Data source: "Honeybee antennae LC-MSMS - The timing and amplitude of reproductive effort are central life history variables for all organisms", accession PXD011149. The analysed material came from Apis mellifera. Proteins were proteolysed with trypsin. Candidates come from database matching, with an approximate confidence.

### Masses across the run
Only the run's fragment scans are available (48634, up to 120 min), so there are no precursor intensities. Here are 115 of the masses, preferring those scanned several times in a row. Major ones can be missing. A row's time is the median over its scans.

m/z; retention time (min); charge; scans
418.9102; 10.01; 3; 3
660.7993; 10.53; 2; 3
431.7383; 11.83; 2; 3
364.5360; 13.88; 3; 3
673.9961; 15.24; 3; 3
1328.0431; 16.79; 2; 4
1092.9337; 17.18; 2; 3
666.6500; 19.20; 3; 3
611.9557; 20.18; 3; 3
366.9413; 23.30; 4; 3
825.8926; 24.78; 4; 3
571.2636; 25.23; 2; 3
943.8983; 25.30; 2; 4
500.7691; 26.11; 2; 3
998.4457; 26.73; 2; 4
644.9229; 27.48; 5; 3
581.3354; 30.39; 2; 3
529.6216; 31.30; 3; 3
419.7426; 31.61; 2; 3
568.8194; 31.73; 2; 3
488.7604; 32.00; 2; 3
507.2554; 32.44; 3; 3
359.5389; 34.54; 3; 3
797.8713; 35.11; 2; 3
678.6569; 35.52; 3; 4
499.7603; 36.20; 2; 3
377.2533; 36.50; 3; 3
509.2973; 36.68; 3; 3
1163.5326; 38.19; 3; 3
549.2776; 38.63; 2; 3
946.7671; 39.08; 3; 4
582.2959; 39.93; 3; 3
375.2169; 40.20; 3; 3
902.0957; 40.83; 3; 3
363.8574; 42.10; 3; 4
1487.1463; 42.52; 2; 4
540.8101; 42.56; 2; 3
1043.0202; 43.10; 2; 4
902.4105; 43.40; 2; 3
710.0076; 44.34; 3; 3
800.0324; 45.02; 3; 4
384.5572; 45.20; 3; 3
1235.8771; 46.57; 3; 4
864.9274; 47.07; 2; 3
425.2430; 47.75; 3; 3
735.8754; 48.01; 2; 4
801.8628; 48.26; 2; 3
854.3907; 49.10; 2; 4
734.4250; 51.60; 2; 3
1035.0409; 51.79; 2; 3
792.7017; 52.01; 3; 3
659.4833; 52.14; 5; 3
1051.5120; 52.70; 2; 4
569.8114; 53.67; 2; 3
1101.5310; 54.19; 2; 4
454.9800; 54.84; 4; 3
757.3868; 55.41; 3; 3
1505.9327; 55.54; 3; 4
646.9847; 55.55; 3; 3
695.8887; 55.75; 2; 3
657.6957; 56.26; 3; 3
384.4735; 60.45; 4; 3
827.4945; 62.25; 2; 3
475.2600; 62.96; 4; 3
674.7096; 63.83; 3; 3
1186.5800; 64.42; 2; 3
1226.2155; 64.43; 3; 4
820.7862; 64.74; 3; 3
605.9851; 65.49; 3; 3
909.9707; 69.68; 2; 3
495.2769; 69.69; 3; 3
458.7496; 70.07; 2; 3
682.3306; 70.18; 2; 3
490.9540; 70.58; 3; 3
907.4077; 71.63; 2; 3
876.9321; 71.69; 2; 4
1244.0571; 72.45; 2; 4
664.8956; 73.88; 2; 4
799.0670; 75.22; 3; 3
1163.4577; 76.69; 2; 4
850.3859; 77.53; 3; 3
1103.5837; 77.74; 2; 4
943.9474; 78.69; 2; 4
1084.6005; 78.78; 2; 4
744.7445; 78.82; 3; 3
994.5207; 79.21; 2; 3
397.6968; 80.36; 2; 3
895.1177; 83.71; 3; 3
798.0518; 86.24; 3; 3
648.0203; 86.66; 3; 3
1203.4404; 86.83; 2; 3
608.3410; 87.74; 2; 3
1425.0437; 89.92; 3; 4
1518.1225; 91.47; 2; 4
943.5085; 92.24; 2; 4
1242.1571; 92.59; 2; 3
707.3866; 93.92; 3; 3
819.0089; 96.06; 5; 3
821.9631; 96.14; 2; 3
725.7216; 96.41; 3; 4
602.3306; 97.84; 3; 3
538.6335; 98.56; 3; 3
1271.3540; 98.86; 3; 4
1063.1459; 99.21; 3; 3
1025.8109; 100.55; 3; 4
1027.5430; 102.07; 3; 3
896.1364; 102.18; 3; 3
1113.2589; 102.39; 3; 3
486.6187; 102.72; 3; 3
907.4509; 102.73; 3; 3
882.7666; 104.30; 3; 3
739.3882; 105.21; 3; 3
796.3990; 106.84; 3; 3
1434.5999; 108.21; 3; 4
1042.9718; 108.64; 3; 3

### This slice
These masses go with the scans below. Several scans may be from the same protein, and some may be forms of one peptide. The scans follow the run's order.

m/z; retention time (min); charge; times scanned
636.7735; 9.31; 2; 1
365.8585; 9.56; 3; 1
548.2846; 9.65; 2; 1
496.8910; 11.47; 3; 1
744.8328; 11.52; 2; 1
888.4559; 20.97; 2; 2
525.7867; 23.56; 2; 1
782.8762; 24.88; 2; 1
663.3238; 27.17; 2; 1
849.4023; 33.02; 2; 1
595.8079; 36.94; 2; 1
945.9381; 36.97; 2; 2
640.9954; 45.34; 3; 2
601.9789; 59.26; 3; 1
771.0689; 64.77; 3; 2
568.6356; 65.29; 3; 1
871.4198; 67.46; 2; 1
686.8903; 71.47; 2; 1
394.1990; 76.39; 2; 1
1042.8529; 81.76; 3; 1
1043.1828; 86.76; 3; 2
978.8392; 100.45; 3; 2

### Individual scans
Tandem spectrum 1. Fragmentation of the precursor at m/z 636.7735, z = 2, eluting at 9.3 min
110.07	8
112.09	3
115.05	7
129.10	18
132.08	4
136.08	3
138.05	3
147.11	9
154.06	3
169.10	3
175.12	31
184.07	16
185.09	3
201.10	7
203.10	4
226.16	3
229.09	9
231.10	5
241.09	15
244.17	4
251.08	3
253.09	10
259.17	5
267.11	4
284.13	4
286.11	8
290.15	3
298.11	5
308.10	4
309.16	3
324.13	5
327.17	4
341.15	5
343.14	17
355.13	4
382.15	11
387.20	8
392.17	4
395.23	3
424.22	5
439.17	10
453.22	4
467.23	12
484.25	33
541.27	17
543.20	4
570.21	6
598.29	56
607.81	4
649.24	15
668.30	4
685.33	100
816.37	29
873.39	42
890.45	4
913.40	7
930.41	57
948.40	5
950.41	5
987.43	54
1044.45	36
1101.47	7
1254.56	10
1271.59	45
Shortlist:
#1 GGGGGGGGMSGGPPDR - 0.99
From: Heterogeneous nuclear ribonucleoprotein K isoform X1 (LOC409007, A0A7M7GSW6)
Matched peaks:
mz,ion
112.09,immonium R-17
115.05,b2
154.06,b3-18
175.12,y1
201.10,a4
229.09,b4
286.11,b5
290.15,y2
309.16,int GGPP
343.14,b6
382.15,b7-18
387.20,y3
439.17,b8-18
467.23,y4-17
484.25,y4
541.27,y5
570.21,b9-18
598.29,y6
668.30,y7-17
685.33,y7
816.37,y8
873.39,y9
930.41,y10
987.43,y11
1044.45,y12
1101.47,y13

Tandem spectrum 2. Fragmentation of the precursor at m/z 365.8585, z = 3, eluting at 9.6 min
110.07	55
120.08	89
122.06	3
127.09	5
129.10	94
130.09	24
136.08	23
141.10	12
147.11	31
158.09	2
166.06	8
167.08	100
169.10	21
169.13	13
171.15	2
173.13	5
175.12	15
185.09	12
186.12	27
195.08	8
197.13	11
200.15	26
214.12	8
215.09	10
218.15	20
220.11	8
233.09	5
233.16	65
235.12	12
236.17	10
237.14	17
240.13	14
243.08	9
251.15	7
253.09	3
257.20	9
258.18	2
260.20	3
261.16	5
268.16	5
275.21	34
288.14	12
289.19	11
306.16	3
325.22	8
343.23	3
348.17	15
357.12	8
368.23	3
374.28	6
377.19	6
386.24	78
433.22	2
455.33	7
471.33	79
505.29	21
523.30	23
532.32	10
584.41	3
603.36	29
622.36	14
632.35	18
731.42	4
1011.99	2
Shortlist:
#1 EMNVVHPAAK - 0.99
From: T-complex protein 1 subunit delta (551275, A0A7M7R9Q8)
Matched peaks:
mz,ion
110.07,immonium H
129.10,y1-18
130.09,y1-17
147.11,y1
218.15,y2
233.09,a2
240.13,int PAA
243.08,b2-18
289.19,y3
306.16,int HPA
357.12,b3-18
368.23,y4-18
377.19,int HPAA
386.24,y4
523.30,y5
622.36,y6

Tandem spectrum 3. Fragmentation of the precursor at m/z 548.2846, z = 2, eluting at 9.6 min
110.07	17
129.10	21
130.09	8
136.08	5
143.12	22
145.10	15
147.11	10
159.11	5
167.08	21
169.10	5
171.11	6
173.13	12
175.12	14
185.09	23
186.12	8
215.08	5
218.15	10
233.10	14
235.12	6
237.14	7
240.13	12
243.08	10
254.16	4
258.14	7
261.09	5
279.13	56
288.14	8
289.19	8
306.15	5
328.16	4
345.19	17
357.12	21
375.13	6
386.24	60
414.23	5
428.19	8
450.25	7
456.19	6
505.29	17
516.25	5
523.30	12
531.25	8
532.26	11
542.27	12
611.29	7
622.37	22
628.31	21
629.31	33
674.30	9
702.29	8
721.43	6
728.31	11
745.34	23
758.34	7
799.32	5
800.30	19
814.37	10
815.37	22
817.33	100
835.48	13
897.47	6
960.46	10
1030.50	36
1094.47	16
Same neutral mass as scan 2, at another charge and at about the same time. Recurring here: scan 2's y1, y2, y3, y4, y5 and y6.
Shortlist:
#1 EMNVVHPAAK - 0.99
From: T-complex protein 1 subunit delta (551275, A0A7M7R9Q8)
Matched peaks:
mz,ion
110.07,immonium H
129.10,y1-18
130.09,y1-17
147.11,y1
218.15,y2
233.10,a2
240.13,int PAA
243.08,b2-18
261.09,b2
289.19,y3
357.12,b3-18
375.13,b3
386.24,y4
450.25,int NVVH
456.19,b4-18
523.30,y5
622.37,y6
721.43,y7
835.48,y8

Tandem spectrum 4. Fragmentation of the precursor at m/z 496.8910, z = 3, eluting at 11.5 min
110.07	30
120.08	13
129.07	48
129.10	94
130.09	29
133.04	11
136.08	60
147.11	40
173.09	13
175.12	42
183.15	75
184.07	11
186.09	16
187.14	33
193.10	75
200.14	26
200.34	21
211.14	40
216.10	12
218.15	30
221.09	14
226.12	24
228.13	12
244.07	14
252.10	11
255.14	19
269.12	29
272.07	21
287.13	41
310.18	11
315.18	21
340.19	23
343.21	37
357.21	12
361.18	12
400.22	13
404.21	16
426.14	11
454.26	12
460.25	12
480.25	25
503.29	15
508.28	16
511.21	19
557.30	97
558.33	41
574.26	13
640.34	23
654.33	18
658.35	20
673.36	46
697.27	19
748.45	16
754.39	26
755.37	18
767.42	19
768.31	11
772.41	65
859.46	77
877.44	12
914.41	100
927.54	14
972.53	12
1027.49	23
Shortlist:
#1 EC[Carbamidomethyl]ATLGGC[Carbamidomethyl]HVGEAK - 0.99
From: Uncharacterized protein LOC408589 isoform X1 (408589, A0A7M7TFQ8)
Matched peaks:
mz,ion
110.07,immonium H
129.10,y1-18
130.09,y1-17
133.04,immonium C(cam)
147.11,y1
200.14,y2-18
218.15,y2
272.07,b2-18
404.21,y4
503.29,y5
640.34,y6
914.41,y9
1027.49,y10

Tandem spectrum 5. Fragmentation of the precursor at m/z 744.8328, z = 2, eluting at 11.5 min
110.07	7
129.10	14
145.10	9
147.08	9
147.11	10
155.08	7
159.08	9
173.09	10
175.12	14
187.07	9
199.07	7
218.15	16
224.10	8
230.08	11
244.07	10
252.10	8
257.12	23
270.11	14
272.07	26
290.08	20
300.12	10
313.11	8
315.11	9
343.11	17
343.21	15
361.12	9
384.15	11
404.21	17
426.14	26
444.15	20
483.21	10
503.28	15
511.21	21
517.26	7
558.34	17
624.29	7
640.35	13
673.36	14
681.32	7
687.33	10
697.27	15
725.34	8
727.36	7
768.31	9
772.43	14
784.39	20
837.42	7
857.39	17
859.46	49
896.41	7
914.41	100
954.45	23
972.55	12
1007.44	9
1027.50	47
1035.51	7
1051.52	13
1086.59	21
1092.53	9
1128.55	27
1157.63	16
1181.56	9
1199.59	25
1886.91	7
Same neutral mass as scan 4, at another charge and at about the same time. Shared peaks include scan 4's y1, y2, y4, y5, y6, y9 and y10.
Shortlist:
#1 EC[Carbamidomethyl]ATLGGC[Carbamidomethyl]HVGEAK - 0.99
From: Uncharacterized protein LOC408589 isoform X1 (408589, A0A7M7TFQ8)
Matched peaks:
mz,ion
110.07,immonium H
129.10,y1-18
145.10,int AT-28
147.11,y1
155.08,int AT-18
159.08,int GE-28
173.09,int AT
187.07,int GE
218.15,y2
272.07,b2-18
290.08,b2
343.11,b3-18
361.12,b3
404.21,y4
444.15,b4-18
503.28,y5
640.35,y6
857.39,y8
896.41,y9-18
914.41,y9
1027.50,y10
1128.55,y11
1199.59,y12

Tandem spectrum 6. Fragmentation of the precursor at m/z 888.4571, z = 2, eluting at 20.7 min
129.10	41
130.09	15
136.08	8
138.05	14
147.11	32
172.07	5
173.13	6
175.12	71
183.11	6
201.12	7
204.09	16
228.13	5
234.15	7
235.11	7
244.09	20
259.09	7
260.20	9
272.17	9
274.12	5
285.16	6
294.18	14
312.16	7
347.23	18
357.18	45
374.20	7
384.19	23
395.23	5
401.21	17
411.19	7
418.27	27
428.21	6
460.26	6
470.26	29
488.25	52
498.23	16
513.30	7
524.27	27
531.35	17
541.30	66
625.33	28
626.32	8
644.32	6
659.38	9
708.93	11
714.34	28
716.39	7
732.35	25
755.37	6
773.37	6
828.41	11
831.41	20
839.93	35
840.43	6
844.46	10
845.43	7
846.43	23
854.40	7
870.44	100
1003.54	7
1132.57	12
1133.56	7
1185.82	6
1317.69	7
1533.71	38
Shortlist:
#1 VTEEGKESTVDLNNIK - 0.90
From: T-complex protein 1 subunit delta (551275, A0A7M7R9Q8)
Matched peaks:
mz,ion
129.10,y1-18
130.09,y1-17
147.11,y1
173.13,a2
183.11,b2-18
201.12,b2
260.20,y2
312.16,b3-18
626.32,b6-18
644.32,b6
716.39,y6
773.37,b7
1003.54,y9
1132.57,y10
1317.69,y12

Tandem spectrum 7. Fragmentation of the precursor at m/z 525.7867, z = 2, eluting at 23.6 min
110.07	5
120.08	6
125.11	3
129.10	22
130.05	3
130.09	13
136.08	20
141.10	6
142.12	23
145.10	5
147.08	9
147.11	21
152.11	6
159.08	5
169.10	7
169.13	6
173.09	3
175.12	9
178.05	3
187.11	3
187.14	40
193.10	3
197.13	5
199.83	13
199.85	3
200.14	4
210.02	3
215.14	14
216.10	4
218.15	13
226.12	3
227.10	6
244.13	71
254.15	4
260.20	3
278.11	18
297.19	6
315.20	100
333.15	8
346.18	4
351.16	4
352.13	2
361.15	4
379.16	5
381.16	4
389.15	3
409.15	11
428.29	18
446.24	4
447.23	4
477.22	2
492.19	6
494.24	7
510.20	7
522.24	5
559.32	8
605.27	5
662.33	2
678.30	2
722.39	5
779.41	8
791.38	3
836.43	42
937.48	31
Shortlist:
#1 ITGGYMLPAK - 0.99
From: Uncharacterized protein LOC408589 isoform X1 (408589, A0A7M7TFQ8)
Matched peaks:
mz,ion
129.10,y1-18
130.09,y1-17
136.08,immonium Y
141.10,int PA-28
147.11,y1
159.08,int TG
169.10,int PA
187.14,a2
197.13,b2-18
200.14,y2-18
215.14,b2
216.10,int TGG
218.15,y2
254.15,b3-18
278.11,int GGY
297.19,y3-18
315.20,y3
352.13,int GYM
379.16,int TGGY
409.15,int GGYM
428.29,y4
559.32,y5
605.27,b6-18
722.39,y6
779.41,y7
836.43,y8
937.48,y9

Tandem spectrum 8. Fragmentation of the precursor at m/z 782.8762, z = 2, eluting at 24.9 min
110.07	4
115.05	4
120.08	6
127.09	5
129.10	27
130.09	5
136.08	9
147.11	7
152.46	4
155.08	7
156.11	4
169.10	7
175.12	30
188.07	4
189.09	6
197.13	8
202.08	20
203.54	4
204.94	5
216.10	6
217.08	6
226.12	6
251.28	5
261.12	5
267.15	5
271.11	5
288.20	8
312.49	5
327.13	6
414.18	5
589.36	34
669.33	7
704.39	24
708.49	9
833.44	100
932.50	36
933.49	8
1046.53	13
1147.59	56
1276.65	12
Shortlist:
#1 SNSETNVEDTSILR - 0.99
From: Glycosyltransferase family 92 protein (LOC102654384, A0A7M7GNK7)
Matched peaks:
mz,ion
175.12,y1
189.09,int TS
202.08,b2
216.10,int TN
217.08,int SE
261.12,a3
271.11,b3-18
288.20,y2
589.36,y5
704.39,y6
833.44,y7
932.50,y8
1046.53,y9
1147.59,y10
1276.65,y11

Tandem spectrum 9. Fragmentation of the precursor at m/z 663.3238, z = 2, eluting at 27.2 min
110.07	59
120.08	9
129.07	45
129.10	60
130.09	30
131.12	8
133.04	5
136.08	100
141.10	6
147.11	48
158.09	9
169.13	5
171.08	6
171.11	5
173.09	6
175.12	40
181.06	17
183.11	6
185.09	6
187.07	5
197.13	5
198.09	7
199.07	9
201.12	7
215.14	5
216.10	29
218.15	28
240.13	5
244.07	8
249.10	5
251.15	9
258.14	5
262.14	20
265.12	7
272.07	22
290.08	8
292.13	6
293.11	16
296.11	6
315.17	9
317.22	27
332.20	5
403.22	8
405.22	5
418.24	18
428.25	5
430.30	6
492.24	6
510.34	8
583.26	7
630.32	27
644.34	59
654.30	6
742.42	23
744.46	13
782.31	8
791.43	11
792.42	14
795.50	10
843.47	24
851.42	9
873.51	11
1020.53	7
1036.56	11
Shortlist:
#1 EC[Carbamidomethyl]YENSLIVAK - 0.99
From: Uncharacterized protein LOC408589 isoform X1 (408589, A0A7M7TFQ8)
Matched peaks:
mz,ion
129.10,y1-18
130.09,y1-17
133.04,immonium C(cam)
136.08,immonium Y
147.11,y1
201.12,y2-17
218.15,y2
272.07,b2-18
290.08,b2
315.17,int NSL
317.22,y3
428.25,y8-18^2+
430.30,y4
744.46,y7
873.51,y8
1036.56,y9

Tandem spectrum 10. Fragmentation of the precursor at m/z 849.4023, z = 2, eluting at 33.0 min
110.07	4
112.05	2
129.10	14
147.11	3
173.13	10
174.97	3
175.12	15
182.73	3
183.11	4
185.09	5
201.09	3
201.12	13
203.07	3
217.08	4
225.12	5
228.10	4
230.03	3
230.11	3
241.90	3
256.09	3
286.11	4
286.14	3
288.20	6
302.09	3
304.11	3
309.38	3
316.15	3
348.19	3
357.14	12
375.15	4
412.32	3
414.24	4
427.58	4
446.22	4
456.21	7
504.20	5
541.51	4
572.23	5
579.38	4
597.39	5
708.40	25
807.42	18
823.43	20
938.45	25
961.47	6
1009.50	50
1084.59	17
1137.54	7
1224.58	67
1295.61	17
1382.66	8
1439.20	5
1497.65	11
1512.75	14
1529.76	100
Shortlist:
#1 VTDSASQADDTTAFLR - 0.99
From: Ankyrin-3-like isoform X2 (LOC113218745, A0A7M7L6J7)
Matched peaks:
mz,ion
173.13,a2
175.12,y1
183.11,b2-18
201.12,b2
203.07,int DS
288.20,y2
304.11,int TDS
316.15,b3
375.15,int TDSA
456.21,b5-18
708.40,y6
823.43,y7
938.45,y8
1009.50,y9
1137.54,y10
1224.58,y11
1295.61,y12
1382.66,y13
1497.65,y14

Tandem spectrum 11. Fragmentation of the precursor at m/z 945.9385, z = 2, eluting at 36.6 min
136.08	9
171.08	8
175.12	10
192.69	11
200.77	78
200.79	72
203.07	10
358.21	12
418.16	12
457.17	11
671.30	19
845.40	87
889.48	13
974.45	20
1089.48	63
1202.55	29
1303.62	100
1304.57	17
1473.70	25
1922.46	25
Shortlist:
#1 SDSGAGITIDEPLSGSNDR - 0.90
From: Heterogeneous nuclear ribonucleoprotein K isoform X1 (LOC409007, A0A7M7GSW6)
Matched peaks:
mz,ion
175.12,y1
203.07,b2
418.16,b5
457.17,b6-18
671.30,b8-18
845.40,y8
974.45,y9
1089.48,y10
1202.55,y11
1303.62,y12
1473.70,y14

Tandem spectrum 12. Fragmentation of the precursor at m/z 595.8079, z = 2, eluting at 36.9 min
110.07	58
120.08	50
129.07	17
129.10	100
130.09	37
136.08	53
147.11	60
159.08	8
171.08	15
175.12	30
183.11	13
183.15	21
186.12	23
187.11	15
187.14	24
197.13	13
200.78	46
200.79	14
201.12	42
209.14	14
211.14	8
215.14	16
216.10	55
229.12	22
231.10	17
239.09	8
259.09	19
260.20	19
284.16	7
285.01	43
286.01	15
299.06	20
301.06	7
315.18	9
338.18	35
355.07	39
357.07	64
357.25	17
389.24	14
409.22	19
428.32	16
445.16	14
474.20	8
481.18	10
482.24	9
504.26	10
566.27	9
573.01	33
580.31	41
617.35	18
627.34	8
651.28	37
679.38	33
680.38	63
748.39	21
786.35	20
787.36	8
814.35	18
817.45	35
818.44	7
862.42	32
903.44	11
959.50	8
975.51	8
Shortlist:
#1 TNINMIDLEK - 0.98
From: Uncharacterized protein LOC408589 isoform X1 (408589, A0A7M7TFQ8)
Matched peaks:
mz,ion
129.10,y1-18
130.09,y1-17
147.11,y1
216.10,b2
389.24,y3
504.26,y4
617.35,y5
748.39,y6
862.42,y7
975.51,y8

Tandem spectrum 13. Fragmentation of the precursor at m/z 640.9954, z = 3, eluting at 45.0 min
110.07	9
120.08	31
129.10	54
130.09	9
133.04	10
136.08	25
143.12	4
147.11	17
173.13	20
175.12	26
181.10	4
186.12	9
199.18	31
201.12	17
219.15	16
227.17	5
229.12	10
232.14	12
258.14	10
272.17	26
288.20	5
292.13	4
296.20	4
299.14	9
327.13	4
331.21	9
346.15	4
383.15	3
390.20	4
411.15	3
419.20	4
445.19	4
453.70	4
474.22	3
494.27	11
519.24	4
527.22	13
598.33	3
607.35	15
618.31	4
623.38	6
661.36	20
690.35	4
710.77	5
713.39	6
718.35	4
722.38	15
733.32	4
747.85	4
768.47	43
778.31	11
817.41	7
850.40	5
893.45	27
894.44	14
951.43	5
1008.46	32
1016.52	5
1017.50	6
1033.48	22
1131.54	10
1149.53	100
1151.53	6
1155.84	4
Shortlist:
#1 LISIC[Carbamidomethyl]GKPTTC[Carbamidomethyl]IEC[Carbamidomethyl]IR - 0.99
From: Heterogeneous nuclear ribonucleoprotein K isoform X1 (LOC409007, A0A7M7GSW6)
Matched peaks:
mz,ion
133.04,immonium C(cam)
175.12,y1
199.18,a2
227.17,b2
288.20,y2
296.20,b3-18
346.15,int C[Carbamidomethyl]GK
690.35,y5
747.85,y12^2+
951.43,y7
1131.54,y9-18
1149.53,y9

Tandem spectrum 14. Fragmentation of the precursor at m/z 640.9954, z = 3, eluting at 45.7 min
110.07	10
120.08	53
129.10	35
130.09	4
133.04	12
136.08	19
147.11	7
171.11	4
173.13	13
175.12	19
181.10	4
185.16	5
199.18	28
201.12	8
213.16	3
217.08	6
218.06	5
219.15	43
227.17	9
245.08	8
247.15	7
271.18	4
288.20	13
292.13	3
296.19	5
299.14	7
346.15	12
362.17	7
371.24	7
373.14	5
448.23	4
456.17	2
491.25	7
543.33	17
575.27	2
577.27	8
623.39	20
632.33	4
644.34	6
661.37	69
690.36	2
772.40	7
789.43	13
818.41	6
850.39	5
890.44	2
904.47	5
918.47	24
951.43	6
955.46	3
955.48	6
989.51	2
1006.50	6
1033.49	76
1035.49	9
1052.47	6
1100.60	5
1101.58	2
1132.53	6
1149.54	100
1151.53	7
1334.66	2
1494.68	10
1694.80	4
Same precursor as scan 13. Shared peaks include that scan's b2, y1, y2, y5, y7 and y9.
Shortlist:
#1 LISIC[Carbamidomethyl]GKPTTC[Carbamidomethyl]IEC[Carbamidomethyl]IR - 0.99
From: Heterogeneous nuclear ribonucleoprotein K isoform X1 (LOC409007, A0A7M7GSW6)
Matched peaks:
mz,ion
133.04,immonium C(cam)
175.12,y1
199.18,a2
227.17,b2
271.18,y2-17
288.20,y2
296.19,b3-18
346.15,int C[Carbamidomethyl]GK
448.23,y3
575.27,y9^2+
577.27,y4
644.34,b6
690.36,y5
850.39,y6
951.43,y7
1052.47,y8
1149.54,y9
1334.66,y11
1494.68,y12
1694.80,y14

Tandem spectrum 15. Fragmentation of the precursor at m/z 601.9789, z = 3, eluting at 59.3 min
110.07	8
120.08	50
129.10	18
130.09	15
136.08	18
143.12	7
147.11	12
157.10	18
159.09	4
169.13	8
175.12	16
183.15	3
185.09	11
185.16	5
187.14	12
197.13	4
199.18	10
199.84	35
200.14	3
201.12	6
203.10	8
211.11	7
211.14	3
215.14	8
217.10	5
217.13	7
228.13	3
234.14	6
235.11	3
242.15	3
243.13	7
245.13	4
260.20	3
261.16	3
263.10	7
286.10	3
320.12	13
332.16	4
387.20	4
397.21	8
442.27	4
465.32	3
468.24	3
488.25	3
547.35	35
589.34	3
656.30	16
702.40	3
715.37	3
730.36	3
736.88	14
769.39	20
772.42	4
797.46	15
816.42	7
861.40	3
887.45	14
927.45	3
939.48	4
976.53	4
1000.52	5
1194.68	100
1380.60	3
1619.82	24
Shortlist:
#1 SPFYDPSGRPMLPLAR - 0.90
From: Spondin-1 (410824, A0A7M7GX52)
Matched peaks:
mz,ion
120.08,immonium F
136.08,immonium Y
157.10,a2
175.12,y1
183.15,int LP-28
185.09,b2
211.14,int LP
217.13,int PF-28
245.13,int PF
332.16,b3
589.34,y11-17^2+
736.88,y13^2+
797.46,y7
1194.68,y11
1619.82,y14

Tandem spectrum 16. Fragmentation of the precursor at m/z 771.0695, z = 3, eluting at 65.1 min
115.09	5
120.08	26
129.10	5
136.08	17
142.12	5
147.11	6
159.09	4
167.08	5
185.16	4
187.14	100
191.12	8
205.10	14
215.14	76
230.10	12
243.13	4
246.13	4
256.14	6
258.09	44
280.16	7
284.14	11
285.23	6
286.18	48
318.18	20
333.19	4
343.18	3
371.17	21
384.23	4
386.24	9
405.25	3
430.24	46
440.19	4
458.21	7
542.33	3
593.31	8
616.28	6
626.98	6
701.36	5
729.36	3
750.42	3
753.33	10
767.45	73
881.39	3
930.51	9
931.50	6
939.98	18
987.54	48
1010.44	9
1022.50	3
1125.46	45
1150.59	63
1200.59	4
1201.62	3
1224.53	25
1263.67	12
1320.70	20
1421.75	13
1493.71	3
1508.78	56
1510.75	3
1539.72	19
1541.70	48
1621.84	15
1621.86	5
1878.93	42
Shortlist:
#1 TIAFPC[Carbamidomethyl]ISTGIYGYPQRPAAK - 0.99
From: Uncharacterized protein LOC408589 isoform X1 (408589, A0A7M7TFQ8)
Matched peaks:
mz,ion
120.08,immonium F
129.10,y1-18
136.08,immonium Y
147.11,y1
187.14,a2
215.14,b2
230.10,int PC[Carbamidomethyl]-28
258.09,int PC[Carbamidomethyl]
286.18,b3
371.17,int PC[Carbamidomethyl]I
384.23,y7^2+
386.24,y4
458.21,int PC[Carbamidomethyl]IS
542.33,y5
616.28,int PC[Carbamidomethyl]ISTG
750.42,y7-17
767.45,y7
930.51,y8
939.98,y17^2+
987.54,y9
1150.59,y10
1263.67,y11
1320.70,y12
1421.75,y13
1508.78,y14
1621.86,y15
1878.93,y17

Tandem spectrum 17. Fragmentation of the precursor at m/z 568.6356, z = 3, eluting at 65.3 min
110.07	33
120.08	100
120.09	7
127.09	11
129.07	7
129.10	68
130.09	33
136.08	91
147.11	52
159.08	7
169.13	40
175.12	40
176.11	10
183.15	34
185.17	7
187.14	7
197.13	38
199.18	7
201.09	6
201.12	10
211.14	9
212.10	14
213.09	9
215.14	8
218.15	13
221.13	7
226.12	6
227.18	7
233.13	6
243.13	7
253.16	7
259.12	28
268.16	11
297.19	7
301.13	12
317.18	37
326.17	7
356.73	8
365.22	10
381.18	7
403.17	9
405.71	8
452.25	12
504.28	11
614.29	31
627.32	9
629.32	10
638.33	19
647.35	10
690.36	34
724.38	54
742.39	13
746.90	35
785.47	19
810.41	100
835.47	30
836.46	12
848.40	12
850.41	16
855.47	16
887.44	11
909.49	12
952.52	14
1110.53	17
Shortlist:
#1 GGPLLRPYPDWSFAK - 0.99
From: Major royal jelly protein 3 (Mrjp3, Q17060)
Matched peaks:
mz,ion
120.08,immonium F
129.10,y1-18
130.09,y1-17
136.08,immonium Y
147.11,y1
201.12,y2-17
212.10,b3
218.15,y2
268.16,int GPL
365.22,y3
452.25,y4
638.33,y5
690.36,y11^2+
746.90,y12^2+
850.41,y7
1110.53,y9

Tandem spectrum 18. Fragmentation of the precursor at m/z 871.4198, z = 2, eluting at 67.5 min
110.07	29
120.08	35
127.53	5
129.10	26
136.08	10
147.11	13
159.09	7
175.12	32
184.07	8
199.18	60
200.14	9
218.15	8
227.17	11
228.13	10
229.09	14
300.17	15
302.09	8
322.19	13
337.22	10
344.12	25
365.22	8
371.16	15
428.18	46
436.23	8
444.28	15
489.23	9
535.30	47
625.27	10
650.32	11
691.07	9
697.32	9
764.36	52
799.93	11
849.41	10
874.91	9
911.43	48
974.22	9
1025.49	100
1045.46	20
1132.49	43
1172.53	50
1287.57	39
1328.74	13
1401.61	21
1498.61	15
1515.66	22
Shortlist:
#1 IINNDFNFNDVNFR - 0.99
From: Major royal jelly protein 3 (Mrjp3, Q17060)
Matched peaks:
mz,ion
120.08,immonium F
175.12,y1
199.18,a2
200.14,int IN-28
227.17,b2
228.13,int IN
229.09,int NN
322.19,y2
344.12,int NND
436.23,y3
535.30,y4
650.32,y5
764.36,y6
911.43,y7
1025.49,y8
1172.53,y9
1287.57,y10
1401.61,y11
1498.61,y12-17
1515.66,y12

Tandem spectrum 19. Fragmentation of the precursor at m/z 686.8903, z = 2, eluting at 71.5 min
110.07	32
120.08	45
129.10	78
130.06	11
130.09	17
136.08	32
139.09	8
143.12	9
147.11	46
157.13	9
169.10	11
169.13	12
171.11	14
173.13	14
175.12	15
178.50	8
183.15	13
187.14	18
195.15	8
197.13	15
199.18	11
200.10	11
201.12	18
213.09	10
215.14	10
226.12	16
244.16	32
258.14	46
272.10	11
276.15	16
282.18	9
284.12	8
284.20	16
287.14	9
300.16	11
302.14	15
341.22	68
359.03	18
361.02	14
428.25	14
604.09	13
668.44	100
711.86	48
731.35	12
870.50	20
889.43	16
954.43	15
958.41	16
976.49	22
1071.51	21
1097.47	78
Shortlist:
#1 IGLIQFC[Carbamidomethyl]ISPPK - 0.75
From: T-complex protein 1 subunit delta (551275, A0A7M7R9Q8), if the peptide is right
Matched peaks:
mz,ion
120.08,immonium F
129.10,y1-18
130.09,y1-17
143.12,a2
147.11,y1
171.11,b2
244.16,y2
284.20,b3
341.22,y3
428.25,y4
976.49,y8

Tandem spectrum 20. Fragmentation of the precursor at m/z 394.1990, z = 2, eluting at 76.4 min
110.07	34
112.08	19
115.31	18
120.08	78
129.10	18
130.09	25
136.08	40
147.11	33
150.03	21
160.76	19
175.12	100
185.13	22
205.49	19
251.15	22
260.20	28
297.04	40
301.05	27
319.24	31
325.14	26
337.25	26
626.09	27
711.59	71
Shortlist: no confident match

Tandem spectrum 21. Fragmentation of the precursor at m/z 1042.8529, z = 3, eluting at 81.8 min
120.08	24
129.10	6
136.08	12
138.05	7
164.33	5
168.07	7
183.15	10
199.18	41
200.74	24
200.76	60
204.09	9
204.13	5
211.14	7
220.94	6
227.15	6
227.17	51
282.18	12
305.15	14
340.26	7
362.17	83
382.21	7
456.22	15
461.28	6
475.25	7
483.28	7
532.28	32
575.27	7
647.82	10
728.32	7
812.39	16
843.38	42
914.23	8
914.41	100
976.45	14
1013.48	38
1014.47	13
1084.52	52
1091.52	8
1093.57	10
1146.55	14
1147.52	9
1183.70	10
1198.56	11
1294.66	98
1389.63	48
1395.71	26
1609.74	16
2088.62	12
Shortlist:
#1 LLLSNGANQSLATEDGFTPLAVAMQQGHDK - 0.90
From: Ankyrin-3-like isoform X2 (LOC113218745, A0A7M7L6J7)
Matched peaks:
mz,ion
120.08,immonium F
129.10,y1-18
183.15,int PL-28
199.18,a2
211.14,int PL
227.17,b2
282.18,int PLA
340.26,b3
456.22,y4
647.82,y12^2+
843.38,y7
914.41,y8
1013.48,y9
1084.52,y10
1294.66,y12
1395.71,y13

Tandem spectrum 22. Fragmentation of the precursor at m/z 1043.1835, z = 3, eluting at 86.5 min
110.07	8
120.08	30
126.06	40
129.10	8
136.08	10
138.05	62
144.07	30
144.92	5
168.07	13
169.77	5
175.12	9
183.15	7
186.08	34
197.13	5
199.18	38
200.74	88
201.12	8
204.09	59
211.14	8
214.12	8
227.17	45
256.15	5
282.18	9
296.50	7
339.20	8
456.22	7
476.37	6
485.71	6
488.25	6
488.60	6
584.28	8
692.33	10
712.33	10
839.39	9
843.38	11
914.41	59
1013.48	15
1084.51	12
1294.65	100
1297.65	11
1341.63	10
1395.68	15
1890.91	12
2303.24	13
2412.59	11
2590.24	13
Compared with scan 21, this peptide measures about 0.99 Da heavier. The peaks in common include scan 21's b2, y4, y7, y8, y9, y10, y12 and y13.
Shortlist:
#1 LLLSN[Deamidated]GANQSLATEDGFTPLAVAMQQGHDK - 0.70
#2 LLLSNGAN[Deamidated]QSLATEDGFTPLAVAMQQGHDK - 0.15
From: Ankyrin-3-like isoform X2 (LOC113218745, A0A7M7L6J7)
Matched peaks under the best match:
mz,ion
110.07,immonium H
120.08,immonium F
129.10,y1-18
199.18,a2
227.17,b2
456.22,y4
584.28,y5
712.33,y6
843.38,y7
914.41,y8
1013.48,y9
1084.51,y10
1294.65,y12
1395.68,y13

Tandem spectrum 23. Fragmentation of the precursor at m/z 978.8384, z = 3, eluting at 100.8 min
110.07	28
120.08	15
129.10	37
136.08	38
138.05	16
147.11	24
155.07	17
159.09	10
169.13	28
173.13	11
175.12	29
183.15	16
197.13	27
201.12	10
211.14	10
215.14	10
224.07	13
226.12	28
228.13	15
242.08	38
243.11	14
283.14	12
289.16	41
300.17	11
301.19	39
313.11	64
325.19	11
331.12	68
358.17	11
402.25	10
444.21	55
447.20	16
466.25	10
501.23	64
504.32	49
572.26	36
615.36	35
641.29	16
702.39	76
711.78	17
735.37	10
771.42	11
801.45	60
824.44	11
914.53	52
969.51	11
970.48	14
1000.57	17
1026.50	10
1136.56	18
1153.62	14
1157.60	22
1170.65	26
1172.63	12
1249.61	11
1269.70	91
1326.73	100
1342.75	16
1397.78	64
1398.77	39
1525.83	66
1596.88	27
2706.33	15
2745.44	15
Shortlist: not identified

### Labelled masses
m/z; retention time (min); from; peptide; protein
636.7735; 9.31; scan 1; GGGGGGGGMSGGPPDR; Heterogeneous nuclear ribonucleoprotein K isoform X1 (A0A7M7GSW6)
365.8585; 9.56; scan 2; EMNVVHPAAK; T-complex protein 1 subunit delta (A0A7M7R9Q8)
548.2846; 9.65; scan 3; EMNVVHPAAK; T-complex protein 1 subunit delta (A0A7M7R9Q8)
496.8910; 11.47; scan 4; EC[Carbamidomethyl]ATLGGC[Carbamidomethyl]HVGEAK; Uncharacterized protein LOC408589 isoform X1 (A0A7M7TFQ8)
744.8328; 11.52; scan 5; EC[Carbamidomethyl]ATLGGC[Carbamidomethyl]HVGEAK; Uncharacterized protein LOC408589 isoform X1 (A0A7M7TFQ8)
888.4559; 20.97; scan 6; VTEEGKESTVDLNNIK; T-complex protein 1 subunit delta (A0A7M7R9Q8)
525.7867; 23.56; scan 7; ITGGYMLPAK; Uncharacterized protein LOC408589 isoform X1 (A0A7M7TFQ8)
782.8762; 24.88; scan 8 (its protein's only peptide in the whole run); SNSETNVEDTSILR; Glycosyltransferase family 92 protein (A0A7M7GNK7) (rests on one peptide)
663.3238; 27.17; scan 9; EC[Carbamidomethyl]YENSLIVAK; Uncharacterized protein LOC408589 isoform X1 (A0A7M7TFQ8)
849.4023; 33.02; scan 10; VTDSASQADDTTAFLR; Ankyrin-3-like isoform X2 (A0A7M7L6J7)
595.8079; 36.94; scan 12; TNINMIDLEK; Uncharacterized protein LOC408589 isoform X1 (A0A7M7TFQ8)
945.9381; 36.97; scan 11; SDSGAGITIDEPLSGSNDR; Heterogeneous nuclear ribonucleoprotein K isoform X1 (A0A7M7GSW6)
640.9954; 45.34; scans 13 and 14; LISIC[Carbamidomethyl]GKPTTC[Carbamidomethyl]IEC[Carbamidomethyl]IR; Heterogeneous nuclear ribonucleoprotein K isoform X1 (A0A7M7GSW6)
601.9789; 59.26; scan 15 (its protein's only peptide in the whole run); SPFYDPSGRPMLPLAR; Spondin-1 (A0A7M7GX52) (rests on one peptide)
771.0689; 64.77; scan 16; TIAFPC[Carbamidomethyl]ISTGIYGYPQRPAAK; Uncharacterized protein LOC408589 isoform X1 (A0A7M7TFQ8)
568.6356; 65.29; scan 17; GGPLLRPYPDWSFAK; Mrjp3
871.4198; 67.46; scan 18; IINNDFNFNDVNFR; Mrjp3
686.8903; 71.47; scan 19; IGLIQFC[Carbamidomethyl]ISPPK (uncertain); T-complex protein 1 subunit delta (A0A7M7R9Q8), if the peptide is right
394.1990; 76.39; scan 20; no label; -
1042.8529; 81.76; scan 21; LLLSNGANQSLATEDGFTPLAVAMQQGHDK; Ankyrin-3-like isoform X2 (A0A7M7L6J7)
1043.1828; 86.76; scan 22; LLLSN[Deamidated]GANQSLATEDGFTPLAVAMQQGHDK (uncertain); Ankyrin-3-like isoform X2 (A0A7M7L6J7)
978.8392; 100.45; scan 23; no label; -

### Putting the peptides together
- Scans 1, 11, 13 and 14: 3 peptides of Heterogeneous nuclear ribonucleoprotein K isoform X1 (LOC409007, A0A7M7GSW6). These scans cover residues 214-229, 321-336 and 443-461 of its 490 residues.
- Scans 2, 3 and 6: 2 peptides of T-complex protein 1 subunit delta (551275, A0A7M7R9Q8). These scans cover residues 74-83 and 188-203 of its 534 residues. Scan 19 may belong here too.
- Scans 4, 5, 7, 9, 12 and 16: 5 peptides of Uncharacterized protein LOC408589 isoform X1 (408589, A0A7M7TFQ8). These scans cover residues 84-93, 149-172, 190-200 and 206-226 of its 270 residues.
- Scans 10, 21 and 22: 2 peptides of Ankyrin-3-like isoform X2 (LOC113218745, A0A7M7L6J7). These scans cover residues 2-17 and 128-157 of its 547 residues.
- Scans 17 and 18: 2 peptides of Major royal jelly protein 3 (Mrjp3, Q17060). These scans cover residues 106-120 and 391-404 of its 544 residues.